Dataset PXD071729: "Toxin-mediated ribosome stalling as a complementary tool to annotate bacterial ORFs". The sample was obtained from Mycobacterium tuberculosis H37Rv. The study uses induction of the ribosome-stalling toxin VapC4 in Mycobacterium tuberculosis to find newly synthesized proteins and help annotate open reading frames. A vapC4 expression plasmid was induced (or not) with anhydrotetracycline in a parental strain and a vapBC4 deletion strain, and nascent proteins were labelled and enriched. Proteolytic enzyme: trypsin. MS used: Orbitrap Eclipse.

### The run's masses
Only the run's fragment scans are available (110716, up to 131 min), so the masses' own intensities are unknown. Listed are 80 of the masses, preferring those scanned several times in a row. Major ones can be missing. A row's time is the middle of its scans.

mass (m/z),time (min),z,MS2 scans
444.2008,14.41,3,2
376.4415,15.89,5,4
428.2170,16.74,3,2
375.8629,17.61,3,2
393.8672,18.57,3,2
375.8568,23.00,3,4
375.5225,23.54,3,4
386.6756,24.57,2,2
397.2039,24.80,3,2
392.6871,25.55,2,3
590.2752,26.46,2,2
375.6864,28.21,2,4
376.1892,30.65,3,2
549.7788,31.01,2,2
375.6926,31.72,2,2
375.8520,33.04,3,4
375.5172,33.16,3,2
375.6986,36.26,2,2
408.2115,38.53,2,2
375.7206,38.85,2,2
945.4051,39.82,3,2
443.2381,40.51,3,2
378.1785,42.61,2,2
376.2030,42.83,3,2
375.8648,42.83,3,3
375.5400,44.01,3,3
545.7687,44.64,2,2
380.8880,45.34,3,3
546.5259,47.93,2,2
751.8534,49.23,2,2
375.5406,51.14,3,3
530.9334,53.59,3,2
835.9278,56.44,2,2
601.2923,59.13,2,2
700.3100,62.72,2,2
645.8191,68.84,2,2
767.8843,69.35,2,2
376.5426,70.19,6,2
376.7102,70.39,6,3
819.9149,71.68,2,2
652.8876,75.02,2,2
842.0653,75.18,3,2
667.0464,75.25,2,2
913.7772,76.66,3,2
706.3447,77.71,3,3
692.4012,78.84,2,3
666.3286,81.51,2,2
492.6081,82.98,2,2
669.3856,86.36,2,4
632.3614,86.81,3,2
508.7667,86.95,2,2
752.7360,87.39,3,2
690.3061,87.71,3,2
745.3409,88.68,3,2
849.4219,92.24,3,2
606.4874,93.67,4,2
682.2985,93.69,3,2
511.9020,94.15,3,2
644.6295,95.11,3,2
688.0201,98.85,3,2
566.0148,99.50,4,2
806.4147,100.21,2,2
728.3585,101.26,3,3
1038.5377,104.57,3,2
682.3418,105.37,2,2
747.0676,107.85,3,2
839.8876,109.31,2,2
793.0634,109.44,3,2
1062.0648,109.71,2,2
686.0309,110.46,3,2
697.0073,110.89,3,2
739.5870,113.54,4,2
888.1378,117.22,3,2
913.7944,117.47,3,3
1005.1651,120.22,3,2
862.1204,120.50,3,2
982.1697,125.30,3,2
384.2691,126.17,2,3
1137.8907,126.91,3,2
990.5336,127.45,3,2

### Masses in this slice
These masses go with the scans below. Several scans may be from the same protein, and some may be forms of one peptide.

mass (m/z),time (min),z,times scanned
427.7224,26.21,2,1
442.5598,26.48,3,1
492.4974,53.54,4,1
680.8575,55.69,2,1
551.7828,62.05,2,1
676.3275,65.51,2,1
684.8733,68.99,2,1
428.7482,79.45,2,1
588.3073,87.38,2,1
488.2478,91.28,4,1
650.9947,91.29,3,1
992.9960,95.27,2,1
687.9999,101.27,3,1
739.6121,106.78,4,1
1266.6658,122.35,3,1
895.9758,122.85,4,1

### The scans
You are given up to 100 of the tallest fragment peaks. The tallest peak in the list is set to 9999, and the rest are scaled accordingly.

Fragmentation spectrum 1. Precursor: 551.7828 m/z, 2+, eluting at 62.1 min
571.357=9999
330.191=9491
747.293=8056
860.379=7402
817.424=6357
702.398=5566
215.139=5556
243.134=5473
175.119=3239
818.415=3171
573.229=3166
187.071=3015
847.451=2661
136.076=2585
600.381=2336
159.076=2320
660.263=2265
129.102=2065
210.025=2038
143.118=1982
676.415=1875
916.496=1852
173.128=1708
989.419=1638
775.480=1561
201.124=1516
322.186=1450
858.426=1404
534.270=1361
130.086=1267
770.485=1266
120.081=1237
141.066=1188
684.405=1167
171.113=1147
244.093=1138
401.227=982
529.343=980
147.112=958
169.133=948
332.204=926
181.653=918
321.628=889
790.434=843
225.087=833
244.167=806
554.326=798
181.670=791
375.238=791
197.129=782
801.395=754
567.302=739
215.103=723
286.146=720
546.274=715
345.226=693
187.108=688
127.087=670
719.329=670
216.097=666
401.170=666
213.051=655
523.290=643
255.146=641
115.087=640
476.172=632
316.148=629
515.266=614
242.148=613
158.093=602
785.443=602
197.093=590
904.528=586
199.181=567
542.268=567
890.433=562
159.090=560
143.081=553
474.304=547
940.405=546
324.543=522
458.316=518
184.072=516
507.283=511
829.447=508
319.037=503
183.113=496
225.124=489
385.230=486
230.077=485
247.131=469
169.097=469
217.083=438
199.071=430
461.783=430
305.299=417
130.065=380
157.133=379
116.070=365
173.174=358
First choice: GEVDMPVTVR, 0.99
Annotation: 571.357 y5, 817.424 y7, 702.398 y6, 175.119 y1, 187.071 b2, 159.076 a2, 916.496 y8, 554.326 y5-NH3, 375.238 y3, 401.170 b4, 158.093 y1-NH3, 474.304 y4

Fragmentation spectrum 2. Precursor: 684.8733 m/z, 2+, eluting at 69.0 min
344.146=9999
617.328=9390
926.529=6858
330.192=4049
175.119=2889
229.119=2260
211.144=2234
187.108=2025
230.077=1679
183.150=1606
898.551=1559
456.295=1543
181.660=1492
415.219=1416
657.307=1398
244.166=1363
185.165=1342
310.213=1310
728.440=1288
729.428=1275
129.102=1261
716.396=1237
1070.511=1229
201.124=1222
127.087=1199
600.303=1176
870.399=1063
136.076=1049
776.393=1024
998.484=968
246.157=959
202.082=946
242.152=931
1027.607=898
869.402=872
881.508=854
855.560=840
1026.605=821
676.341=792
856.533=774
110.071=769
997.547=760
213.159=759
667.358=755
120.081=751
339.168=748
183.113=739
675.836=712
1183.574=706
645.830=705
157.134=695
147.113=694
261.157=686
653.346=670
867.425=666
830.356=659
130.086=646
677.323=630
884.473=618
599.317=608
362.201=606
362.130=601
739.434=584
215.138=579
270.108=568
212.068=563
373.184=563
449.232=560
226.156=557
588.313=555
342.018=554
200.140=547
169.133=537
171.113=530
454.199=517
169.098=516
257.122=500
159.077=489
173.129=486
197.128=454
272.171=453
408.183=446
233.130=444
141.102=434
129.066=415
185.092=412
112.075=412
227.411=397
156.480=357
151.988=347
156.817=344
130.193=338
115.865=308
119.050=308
First choice: LDDVPLVPASTNK, 0.99
Annotation: 344.146 b3, 617.328 y6, 926.529 y9, 229.119 b2, 310.213 int. VPL, 129.102 y1-H2O, 716.396 y7, 201.124 a2, 600.303 y6-NH3, 147.113 y1, 261.157 y2, 653.346 b6, 130.086 y1-NH3, 599.317 y6-H2O, 362.201 y3, 449.232 y4

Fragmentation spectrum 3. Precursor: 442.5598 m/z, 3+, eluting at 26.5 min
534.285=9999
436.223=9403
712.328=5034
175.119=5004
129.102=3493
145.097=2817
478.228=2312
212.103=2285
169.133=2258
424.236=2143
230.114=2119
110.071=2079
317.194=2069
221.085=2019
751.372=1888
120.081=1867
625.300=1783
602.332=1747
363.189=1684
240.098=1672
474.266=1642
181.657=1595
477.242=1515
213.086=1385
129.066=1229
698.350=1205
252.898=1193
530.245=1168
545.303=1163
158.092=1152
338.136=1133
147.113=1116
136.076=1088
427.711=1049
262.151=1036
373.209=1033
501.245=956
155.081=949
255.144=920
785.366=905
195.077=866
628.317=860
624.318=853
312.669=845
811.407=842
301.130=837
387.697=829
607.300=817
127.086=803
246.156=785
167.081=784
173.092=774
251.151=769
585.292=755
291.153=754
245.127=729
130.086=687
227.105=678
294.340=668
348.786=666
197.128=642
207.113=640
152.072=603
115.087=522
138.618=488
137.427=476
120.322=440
First choice: QEPVPERGDAAR selected as M+1, 0.99
Annotation: 534.285 y10 2+, 436.223 y8 2+, 175.119 y1, 230.114 a2, 317.194 y3, 240.098 b2-H2O, 477.242 y9-NH3 2+, 158.092 y1-NH3, 338.136 b3-NH3, 427.711 y8-NH3 2+, 628.317 y6-NH3, 387.697 y7 2+, 246.156 y2, 245.127 y5 2+

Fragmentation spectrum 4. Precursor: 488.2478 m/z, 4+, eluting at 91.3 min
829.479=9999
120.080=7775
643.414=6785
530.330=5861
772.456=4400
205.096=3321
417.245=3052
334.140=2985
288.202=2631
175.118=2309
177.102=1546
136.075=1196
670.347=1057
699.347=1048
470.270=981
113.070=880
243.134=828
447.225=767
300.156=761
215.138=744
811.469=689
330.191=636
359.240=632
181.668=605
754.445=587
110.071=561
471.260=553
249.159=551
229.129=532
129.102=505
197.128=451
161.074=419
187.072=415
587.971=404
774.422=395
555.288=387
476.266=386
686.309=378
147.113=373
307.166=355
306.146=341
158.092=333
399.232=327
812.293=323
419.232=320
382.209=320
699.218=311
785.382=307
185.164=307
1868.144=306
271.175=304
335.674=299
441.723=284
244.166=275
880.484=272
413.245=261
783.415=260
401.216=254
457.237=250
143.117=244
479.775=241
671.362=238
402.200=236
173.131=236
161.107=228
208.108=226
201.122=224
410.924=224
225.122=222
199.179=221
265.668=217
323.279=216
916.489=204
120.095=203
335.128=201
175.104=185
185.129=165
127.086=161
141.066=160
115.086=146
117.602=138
First choice: GMVDTSRPEPPIGHAMVR, 0.90
Annotation: 175.118 y1, 670.347 y6, 110.071 Imm-H, 161.074 a2, 587.971 y16 3+, 774.422 y14 2+, 476.266 y4, 307.166 y5 2+, 158.092 y1-NH3, 335.674 y6 2+, 880.484 y8, 783.415 y7, 671.362 y12-H2O 2+

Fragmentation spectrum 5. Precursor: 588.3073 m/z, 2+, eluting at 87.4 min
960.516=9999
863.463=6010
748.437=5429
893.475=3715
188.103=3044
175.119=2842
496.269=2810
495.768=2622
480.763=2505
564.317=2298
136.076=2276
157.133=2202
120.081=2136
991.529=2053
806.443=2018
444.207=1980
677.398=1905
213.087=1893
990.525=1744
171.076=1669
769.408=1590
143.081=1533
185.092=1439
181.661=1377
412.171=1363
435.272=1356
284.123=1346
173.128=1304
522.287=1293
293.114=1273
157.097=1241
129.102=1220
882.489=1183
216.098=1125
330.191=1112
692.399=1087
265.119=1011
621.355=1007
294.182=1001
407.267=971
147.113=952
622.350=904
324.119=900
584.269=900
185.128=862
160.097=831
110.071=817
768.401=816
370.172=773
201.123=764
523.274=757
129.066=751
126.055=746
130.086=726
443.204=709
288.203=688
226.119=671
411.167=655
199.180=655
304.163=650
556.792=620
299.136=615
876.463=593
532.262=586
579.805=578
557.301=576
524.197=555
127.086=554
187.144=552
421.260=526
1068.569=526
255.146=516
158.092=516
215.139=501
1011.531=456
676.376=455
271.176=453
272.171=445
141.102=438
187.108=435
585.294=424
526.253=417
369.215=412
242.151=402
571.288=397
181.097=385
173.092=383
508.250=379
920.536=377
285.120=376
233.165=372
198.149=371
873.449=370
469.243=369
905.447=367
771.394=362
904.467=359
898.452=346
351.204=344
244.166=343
First choice: NTPDALEFIR, 0.99
Annotation: 960.516 y8, 863.463 y7, 748.437 y6, 188.103 a2, 175.119 y1, 480.763 y8 2+, 564.317 y4, 120.081 Imm-F, 677.398 y5, 435.272 y3, 284.123 int. PDA, 216.098 b2, 288.203 y2, 158.092 y1-NH3, 271.176 y2-NH3, 526.253 int. PDALE
Another precursor seems to contribute: LAPSNAVDLFK [z=2] - 147.113 y1, 185.128 b2, 294.182 y2, 369.215 b4, 407.267 y3, 692.399 y6, 806.443 y7, 893.475 y8, 990.525 y9

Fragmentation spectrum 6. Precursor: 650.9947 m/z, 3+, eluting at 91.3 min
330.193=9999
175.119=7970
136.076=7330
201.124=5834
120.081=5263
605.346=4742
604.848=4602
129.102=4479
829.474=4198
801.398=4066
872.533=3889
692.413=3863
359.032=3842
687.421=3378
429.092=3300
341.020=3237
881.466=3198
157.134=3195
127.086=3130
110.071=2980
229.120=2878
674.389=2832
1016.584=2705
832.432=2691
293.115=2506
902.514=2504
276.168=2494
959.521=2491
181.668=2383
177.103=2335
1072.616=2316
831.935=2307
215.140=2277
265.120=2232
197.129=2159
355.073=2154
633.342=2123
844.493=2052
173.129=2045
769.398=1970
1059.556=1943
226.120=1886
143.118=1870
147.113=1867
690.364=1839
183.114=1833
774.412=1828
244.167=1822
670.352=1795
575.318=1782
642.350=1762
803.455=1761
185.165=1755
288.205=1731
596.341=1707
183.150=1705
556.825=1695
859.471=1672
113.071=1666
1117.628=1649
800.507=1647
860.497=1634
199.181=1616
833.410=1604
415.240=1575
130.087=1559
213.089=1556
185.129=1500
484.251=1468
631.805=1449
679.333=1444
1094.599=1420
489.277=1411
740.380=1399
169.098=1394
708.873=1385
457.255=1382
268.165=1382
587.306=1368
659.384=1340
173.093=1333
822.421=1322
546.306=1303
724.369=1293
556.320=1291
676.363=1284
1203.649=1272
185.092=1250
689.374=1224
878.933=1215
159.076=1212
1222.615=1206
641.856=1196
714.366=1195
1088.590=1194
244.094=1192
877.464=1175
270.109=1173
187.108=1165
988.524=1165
First choice: GMVDTSRPEPPIGHAMVR selected as M+1, 0.65
Annotation: 175.119 y1, 881.466 y16 2+, 110.071 Imm-H, 832.432 y15 2+ isotope, 831.935 y15 2+, 774.412 y14 2+, 670.352 y6, 631.805 b12-H2O 2+, 489.277 y9 2+, 1203.649 y11, 1088.590 y10-H2O

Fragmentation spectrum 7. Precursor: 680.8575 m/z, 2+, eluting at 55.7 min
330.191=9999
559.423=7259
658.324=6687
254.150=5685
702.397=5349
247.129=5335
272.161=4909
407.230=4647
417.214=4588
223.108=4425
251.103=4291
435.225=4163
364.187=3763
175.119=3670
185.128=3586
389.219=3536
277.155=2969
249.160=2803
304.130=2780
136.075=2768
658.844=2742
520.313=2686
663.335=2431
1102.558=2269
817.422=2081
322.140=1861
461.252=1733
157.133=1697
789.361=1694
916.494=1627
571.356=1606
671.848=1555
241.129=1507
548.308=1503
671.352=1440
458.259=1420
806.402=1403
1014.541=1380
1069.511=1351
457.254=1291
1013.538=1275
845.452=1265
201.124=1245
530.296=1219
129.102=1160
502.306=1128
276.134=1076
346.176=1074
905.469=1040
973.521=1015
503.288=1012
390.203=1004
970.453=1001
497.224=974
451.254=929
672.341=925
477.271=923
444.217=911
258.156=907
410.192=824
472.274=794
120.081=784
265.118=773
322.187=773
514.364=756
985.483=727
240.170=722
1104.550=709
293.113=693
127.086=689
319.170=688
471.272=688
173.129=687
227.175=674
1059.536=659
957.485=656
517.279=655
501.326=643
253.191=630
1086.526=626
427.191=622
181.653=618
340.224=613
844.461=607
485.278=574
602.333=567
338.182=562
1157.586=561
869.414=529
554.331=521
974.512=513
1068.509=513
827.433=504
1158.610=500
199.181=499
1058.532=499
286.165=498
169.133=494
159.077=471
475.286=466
First choice: TRGEVDMPVTVR selected as M+1, 0.99
Annotation: 658.324 b6, 702.397 y6, 175.119 y1, 1102.558 y10, 817.422 y7, 789.361 b7, 916.494 y8, 571.356 y5, 671.848 prec-NH3 2+, 241.129 b2-NH3, 671.352 prec-H2O 2+, 1069.511 b10-NH3, 444.217 b4, 258.156 b2, 985.483 b9, 1059.536 a10 isotope, 957.485 a9, 1086.526 b10, 427.191 b4-NH3, 554.331 y5-NH3, 1068.509 b10-H2O, 1058.532 a10

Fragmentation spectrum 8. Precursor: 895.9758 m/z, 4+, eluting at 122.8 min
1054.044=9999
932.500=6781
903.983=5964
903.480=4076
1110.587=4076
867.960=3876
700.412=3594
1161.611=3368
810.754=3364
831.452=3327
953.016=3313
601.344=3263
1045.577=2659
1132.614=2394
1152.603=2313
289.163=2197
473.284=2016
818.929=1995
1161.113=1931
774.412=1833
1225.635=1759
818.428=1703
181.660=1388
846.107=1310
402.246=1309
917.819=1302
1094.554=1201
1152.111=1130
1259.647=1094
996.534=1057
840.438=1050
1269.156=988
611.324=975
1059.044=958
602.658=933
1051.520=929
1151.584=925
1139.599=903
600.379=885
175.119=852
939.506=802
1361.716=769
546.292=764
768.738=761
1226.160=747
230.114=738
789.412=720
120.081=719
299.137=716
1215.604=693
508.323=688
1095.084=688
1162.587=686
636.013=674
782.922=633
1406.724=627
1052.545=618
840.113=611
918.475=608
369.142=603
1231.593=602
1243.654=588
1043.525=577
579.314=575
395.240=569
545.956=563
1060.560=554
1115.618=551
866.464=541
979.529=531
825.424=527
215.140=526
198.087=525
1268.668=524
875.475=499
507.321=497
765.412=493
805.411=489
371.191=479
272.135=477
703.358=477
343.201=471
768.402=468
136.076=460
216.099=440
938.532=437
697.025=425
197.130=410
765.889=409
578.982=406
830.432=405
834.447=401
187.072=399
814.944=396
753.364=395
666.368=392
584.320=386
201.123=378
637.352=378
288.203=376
First choice: TQIADRPARPDETLAVAVSDITQSLTMVQAINR, 0.99
Annotation: 1054.044 b20 2+, 932.500 y8, 903.983 b17 2+ isotope, 903.480 b17 2+, 1110.587 b21 2+, 867.960 b16 2+, 700.412 y6, 1161.611 b22 2+ isotope, 831.452 y7, 953.016 b18 2+, 601.344 y5, 1045.577 y9, 1132.614 y10, 1152.603 b22-NH3 2+, 289.163 y2, 473.284 y4, 818.929 b15 2+ isotope, 1161.113 b22 2+, 774.412 b22 3+, 818.428 b15 2+, 846.107 b24 3+, 402.246 y3, 1152.111 b22-H2O 2+, 1259.647 b24-H2O 2+, 996.534 b19 2+, 611.324 b11 2+, 602.658 b17 3+, 175.119 y1, 1361.716 y12, 546.292 b15 3+ isotope, 230.114 b2, 1243.654 y11-NH3, 579.314 b16 3+ isotope, 545.956 b15 3+, 1060.560 b30 3+, 215.140 int. TL, 198.087 int. QS-H2O, 1268.668 b24 2+, 272.135 y2-NH3, 343.201 b3, 216.099 int. QS, 197.130 int. TL-H2O, 578.982 b16 3+, 830.432 y15-NH3 2+, 187.072 int. AD, 584.320 y5-NH3, 201.123 int. SL

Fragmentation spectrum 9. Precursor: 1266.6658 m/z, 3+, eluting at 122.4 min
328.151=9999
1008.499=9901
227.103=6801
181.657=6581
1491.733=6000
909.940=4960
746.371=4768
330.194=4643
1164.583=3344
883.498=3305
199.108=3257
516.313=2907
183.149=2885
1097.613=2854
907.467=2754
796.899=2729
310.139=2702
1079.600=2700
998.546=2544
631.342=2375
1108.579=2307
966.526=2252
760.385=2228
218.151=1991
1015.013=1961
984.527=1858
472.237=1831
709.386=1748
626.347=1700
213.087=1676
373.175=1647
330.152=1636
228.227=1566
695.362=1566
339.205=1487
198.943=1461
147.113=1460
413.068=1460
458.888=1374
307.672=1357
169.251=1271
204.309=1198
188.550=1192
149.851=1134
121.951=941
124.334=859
First choice: VLDGAGLSGLTLLSLGDVSPLPETPETGVTFEDNALAK selected as M+1, 0.90
Annotation: 328.151 int. PET, 1008.499 y9, 227.103 int. PE, 1491.733 y14, 909.940 y17 2+, 746.371 y14 2+, 1164.583 y11, 883.498 b10, 199.108 int. TP, 516.313 y5, 1097.613 b12, 907.467 y8, 796.899 y15 2+, 310.139 int. PET-H2O, 1079.600 b12-H2O, 631.342 y6, 966.526 b11-H2O, 760.385 y7, 218.151 y2, 1015.013 y19 2+, 984.527 b11, 626.347 b7, 373.175 int. SLGD, 695.362 b8-H2O, 147.113 y1

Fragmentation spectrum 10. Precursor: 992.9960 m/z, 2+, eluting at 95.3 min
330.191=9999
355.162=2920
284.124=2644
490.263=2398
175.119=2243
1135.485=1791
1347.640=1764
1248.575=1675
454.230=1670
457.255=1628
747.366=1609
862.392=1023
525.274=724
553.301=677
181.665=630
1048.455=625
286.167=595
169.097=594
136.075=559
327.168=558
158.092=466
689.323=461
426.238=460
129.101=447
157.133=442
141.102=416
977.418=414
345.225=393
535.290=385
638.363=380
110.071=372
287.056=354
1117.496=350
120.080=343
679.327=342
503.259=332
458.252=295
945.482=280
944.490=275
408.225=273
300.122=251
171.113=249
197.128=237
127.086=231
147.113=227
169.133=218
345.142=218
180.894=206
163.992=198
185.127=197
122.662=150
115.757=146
First choice: ALPADAVVLSADDAADLSDR, 0.99
Annotation: 355.162 int. PADA, 284.124 int. PAD, 490.263 y4, 175.119 y1, 1135.485 y11, 1347.640 y13, 1248.575 y12, 454.230 int. PADAV, 747.366 y7, 862.392 y8, 553.301 int. PADAVV, 1048.455 y10, 158.092 y1-NH3, 157.133 a2, 977.418 y9, 185.127 b2

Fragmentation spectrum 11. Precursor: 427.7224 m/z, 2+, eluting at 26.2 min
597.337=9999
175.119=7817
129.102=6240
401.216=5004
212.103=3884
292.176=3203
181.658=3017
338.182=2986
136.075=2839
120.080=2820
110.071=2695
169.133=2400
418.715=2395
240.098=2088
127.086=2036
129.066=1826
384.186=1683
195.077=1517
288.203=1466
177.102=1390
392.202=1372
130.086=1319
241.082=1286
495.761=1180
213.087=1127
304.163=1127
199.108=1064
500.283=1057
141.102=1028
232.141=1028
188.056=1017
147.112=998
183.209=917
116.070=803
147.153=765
First choice: QEPVPER, 0.99
Annotation: 597.337 y5, 175.119 y1, 401.216 y3, 418.715 prec-H2O 2+, 240.098 b2-H2O, 384.186 y3-NH3, 241.082 b2-NH3, 304.163 y2, 500.283 y4

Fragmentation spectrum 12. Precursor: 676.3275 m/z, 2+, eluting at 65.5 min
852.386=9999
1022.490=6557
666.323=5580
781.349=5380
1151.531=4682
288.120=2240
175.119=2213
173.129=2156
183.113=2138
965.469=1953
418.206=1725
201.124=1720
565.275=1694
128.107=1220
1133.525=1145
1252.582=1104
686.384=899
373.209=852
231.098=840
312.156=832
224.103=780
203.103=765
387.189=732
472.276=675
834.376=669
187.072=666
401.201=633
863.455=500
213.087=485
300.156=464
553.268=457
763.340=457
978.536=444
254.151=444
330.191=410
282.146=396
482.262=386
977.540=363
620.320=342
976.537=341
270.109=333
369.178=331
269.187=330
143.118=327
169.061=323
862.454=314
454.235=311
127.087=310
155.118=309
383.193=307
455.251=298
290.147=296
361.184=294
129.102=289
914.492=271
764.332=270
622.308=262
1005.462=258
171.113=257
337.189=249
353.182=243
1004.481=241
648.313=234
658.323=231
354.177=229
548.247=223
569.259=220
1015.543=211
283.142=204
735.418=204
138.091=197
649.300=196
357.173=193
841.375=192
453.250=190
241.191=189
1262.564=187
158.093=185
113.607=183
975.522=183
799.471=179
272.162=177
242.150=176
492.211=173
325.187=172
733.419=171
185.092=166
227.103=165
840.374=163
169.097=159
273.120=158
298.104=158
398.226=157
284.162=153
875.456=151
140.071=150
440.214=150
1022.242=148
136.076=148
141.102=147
First choice: VTEGLADTFGADR, 0.99
Annotation: 852.386 y8, 1022.490 y10, 666.323 y6, 781.349 y7, 1151.531 y11, 288.120 int. TEG, 175.119 y1, 173.129 a2, 183.113 b2-H2O, 965.469 y9, 418.206 y4, 201.124 b2, 565.275 y5, 1133.525 y11-H2O, 1252.582 y12, 231.098 int. TE, 312.156 b3-H2O, 203.103 int. TE-CO, 387.189 b4, 834.376 y8-H2O, 187.072 int. EG, 401.201 int. TEGL, 213.087 int. TE-H2O, 300.156 int. EGL, 763.340 y7-H2O, 282.146 int. EGL-H2O, 482.262 b5-H2O, 270.109 int. TEG-H2O, 369.178 b4-H2O, 143.118 int. GL-CO, 169.061 int. EG-H2O, 290.147 y2, 361.184 y3, 1005.462 y10-NH3, 171.113 int. GL, 1004.481 y10-H2O, 648.313 y6-H2O, 548.247 y5-NH3, 649.300 y6-NH3, 158.093 y1-NH3, 242.150 int. GLA, 273.120 y2-NH3

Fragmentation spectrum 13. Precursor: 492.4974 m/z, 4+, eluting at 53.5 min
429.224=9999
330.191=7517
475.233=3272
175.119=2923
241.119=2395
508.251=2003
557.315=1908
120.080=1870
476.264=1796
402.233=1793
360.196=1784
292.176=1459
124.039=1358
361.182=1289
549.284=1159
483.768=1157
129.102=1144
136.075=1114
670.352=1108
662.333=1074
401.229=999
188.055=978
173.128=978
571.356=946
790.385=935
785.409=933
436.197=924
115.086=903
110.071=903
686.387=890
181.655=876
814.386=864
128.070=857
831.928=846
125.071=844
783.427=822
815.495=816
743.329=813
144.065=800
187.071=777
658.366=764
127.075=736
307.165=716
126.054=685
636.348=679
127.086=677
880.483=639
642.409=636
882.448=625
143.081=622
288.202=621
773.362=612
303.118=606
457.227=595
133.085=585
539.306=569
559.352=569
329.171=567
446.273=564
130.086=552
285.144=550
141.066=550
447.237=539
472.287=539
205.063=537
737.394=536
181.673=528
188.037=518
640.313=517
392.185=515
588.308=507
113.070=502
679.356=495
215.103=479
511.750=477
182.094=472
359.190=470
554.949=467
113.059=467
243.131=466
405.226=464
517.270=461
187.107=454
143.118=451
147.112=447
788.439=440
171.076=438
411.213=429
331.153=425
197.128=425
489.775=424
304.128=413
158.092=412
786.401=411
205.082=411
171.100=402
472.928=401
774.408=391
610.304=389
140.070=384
First choice: GM(ox)VDTSRPEPPIGHAMVR selected as M+1, 0.90
Annotation: 175.119 y1, 476.264 y4, 670.352 y6, 110.071 Imm-H, 831.928 y15 2+, 783.427 y7, 307.165 y5 2+, 880.483 y8, 141.066 b2-CH4SO, 205.063 b2, 554.949 y15 3+, 405.226 y3, 304.128 b3, 158.092 y1-NH3, 774.408 y14 2+

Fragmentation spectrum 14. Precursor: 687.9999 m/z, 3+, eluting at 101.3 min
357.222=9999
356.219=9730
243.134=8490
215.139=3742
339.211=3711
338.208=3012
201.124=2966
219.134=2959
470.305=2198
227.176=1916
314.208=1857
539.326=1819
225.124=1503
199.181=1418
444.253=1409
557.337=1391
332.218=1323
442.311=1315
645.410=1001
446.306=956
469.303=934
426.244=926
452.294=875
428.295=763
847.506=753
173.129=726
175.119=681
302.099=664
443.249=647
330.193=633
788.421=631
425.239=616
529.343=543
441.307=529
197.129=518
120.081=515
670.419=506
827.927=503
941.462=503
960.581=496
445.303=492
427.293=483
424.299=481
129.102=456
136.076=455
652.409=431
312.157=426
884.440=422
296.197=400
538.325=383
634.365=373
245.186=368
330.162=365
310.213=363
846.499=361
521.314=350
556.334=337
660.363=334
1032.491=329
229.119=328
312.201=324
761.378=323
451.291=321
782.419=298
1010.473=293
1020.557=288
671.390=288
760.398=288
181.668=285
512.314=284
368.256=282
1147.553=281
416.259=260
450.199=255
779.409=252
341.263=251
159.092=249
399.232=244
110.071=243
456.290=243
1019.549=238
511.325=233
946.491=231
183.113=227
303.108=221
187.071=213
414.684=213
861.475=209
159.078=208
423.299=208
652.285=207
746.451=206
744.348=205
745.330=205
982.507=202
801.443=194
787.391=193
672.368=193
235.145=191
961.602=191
First choice: C(cam)AAEDVVTALDEGAAATELR, 0.85
Annotation: 175.119 y1, 788.421 y8, 660.363 y6, 1032.491 y10, 399.232 y3-H2O, 303.108 b3, 745.330 b7
Another precursor seems to contribute: KLAWPADLQVGPDGLGNSPK [z=3] - 672.368 y7, 782.419 b7, 787.391 y8, 884.440 y9, 941.462 y10

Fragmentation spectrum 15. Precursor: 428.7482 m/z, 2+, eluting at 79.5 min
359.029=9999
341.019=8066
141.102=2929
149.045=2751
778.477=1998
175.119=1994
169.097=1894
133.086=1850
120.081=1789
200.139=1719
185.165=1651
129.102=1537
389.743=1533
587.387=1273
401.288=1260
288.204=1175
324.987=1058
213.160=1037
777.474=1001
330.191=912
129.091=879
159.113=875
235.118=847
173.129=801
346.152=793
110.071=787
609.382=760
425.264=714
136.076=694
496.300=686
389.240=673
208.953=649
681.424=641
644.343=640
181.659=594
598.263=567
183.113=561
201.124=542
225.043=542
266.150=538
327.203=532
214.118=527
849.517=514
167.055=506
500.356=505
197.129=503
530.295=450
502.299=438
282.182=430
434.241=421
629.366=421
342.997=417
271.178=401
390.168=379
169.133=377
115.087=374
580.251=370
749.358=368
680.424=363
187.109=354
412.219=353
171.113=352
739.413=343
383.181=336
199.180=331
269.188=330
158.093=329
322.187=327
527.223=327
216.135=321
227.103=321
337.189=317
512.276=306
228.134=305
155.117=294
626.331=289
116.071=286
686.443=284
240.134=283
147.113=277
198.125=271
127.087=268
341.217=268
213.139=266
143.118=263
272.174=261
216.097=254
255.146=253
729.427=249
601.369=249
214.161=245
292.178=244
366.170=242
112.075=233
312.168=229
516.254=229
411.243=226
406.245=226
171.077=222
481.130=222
First choice: no peptide assigned

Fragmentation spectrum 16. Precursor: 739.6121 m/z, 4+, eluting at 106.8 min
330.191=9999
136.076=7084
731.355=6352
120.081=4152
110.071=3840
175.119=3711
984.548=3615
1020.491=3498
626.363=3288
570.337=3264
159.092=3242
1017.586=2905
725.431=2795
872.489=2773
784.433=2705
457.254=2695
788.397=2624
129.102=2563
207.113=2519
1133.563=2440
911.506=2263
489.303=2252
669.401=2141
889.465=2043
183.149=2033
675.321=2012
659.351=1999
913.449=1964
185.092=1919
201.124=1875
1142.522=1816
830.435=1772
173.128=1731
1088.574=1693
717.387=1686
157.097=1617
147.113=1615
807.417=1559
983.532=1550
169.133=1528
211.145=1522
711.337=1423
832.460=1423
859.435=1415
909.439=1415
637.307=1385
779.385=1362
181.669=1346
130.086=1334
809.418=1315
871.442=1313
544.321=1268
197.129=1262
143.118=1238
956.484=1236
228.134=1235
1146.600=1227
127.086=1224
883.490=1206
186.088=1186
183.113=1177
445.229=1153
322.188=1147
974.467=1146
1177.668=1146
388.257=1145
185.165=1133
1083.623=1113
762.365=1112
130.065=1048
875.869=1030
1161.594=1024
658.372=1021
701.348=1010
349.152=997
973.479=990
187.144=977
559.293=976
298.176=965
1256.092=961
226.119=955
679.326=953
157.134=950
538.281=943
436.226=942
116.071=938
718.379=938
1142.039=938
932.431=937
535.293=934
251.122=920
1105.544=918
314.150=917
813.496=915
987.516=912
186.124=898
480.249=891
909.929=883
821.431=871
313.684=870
First choice: IPSFGGIGAAEHHSDSTESYWVHTAGLK selected as M+1, 0.90
Annotation: 136.076 Imm-Y, 731.355 y13-NH3 2+, 120.081 Imm-F, 110.071 Imm-H, 626.363 y6, 159.092 Imm-W, 725.431 y7, 129.102 y1-H2O, 911.506 y8, 489.303 y5, 183.149 a2, 147.113 y1, 211.145 b2, 909.439 y16 2+, 637.307 y11-NH3 2+, 130.086 y1-NH3, 228.134 int. GGI, 388.257 y4, 1161.594 y10, 349.152 int. SFGG, 559.293 b6, 298.176 b3, 1142.039 y21 2+, 313.684 y6 2+

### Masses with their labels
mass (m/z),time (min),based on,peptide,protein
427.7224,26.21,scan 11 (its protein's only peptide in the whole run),QEPVPER,Possible transcriptional regulatory protein (Probably TetR-family) (P95103) (rests on one peptide)
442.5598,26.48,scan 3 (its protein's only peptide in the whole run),QEPVPERGDAAR selected as M+1,Possible transcriptional regulatory protein (Probably TetR-family) (P95103) (rests on one peptide)
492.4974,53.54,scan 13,GM(ox)VDTSRPEPPIGHAMVR selected as M+1,bkdB
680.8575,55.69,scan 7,TRGEVDMPVTVR selected as M+1,bkdB
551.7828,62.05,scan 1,GEVDMPVTVR,bkdB
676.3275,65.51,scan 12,VTEGLADTFGADR,bkdB
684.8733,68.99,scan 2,LDDVPLVPASTNK,Rv3627c
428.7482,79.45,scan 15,unknown,-
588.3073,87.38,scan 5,NTPDALEFIR,echA2
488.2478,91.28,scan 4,GMVDTSRPEPPIGHAMVR,bkdB
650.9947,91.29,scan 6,GMVDTSRPEPPIGHAMVR selected as M+1 (uncertain),"bkdB, if the peptide is right"
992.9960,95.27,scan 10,ALPADAVVLSADDAADLSDR,Uncharacterized protein (A0ABD4Q2A1)
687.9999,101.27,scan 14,C(cam)AAEDVVTALDEGAAATELR,Uncharacterized protein (A0ABD4Q2A1)
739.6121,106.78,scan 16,IPSFGGIGAAEHHSDSTESYWVHTAGLK selected as M+1,bkdB
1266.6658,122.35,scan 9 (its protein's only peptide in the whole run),VLDGAGLSGLTLLSLGDVSPLPETPETGVTFEDNALAK selected as M+1,Rv1341 (rests on one peptide)
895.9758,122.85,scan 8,TQIADRPARPDETLAVAVSDITQSLTMVQAINR,bkdB

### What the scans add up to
- Scans 1, 4, 7, 8, 12, 13 and 16: 6 peptides of 3-methyl-2-oxobutanoate dehydrogenase subunit beta (bkdB, P9WIS1). These scans cover residues 2-34, 62-74, 127-166 and 203-220 of its 348 residues. Scan 6 may belong here too.
- Scans 3 and 11: 2 peptides of Possible transcriptional regulatory protein (Probably TetR-family) (Rv3055, P95103). These scans cover residues 16-27 of its 204 residues.
- Scans 10 and 14: 2 peptides of Uncharacterized protein (J8J21_16860, A0ABD4Q2A1). These scans cover residues 51-70 and 76-95 of its 116 residues.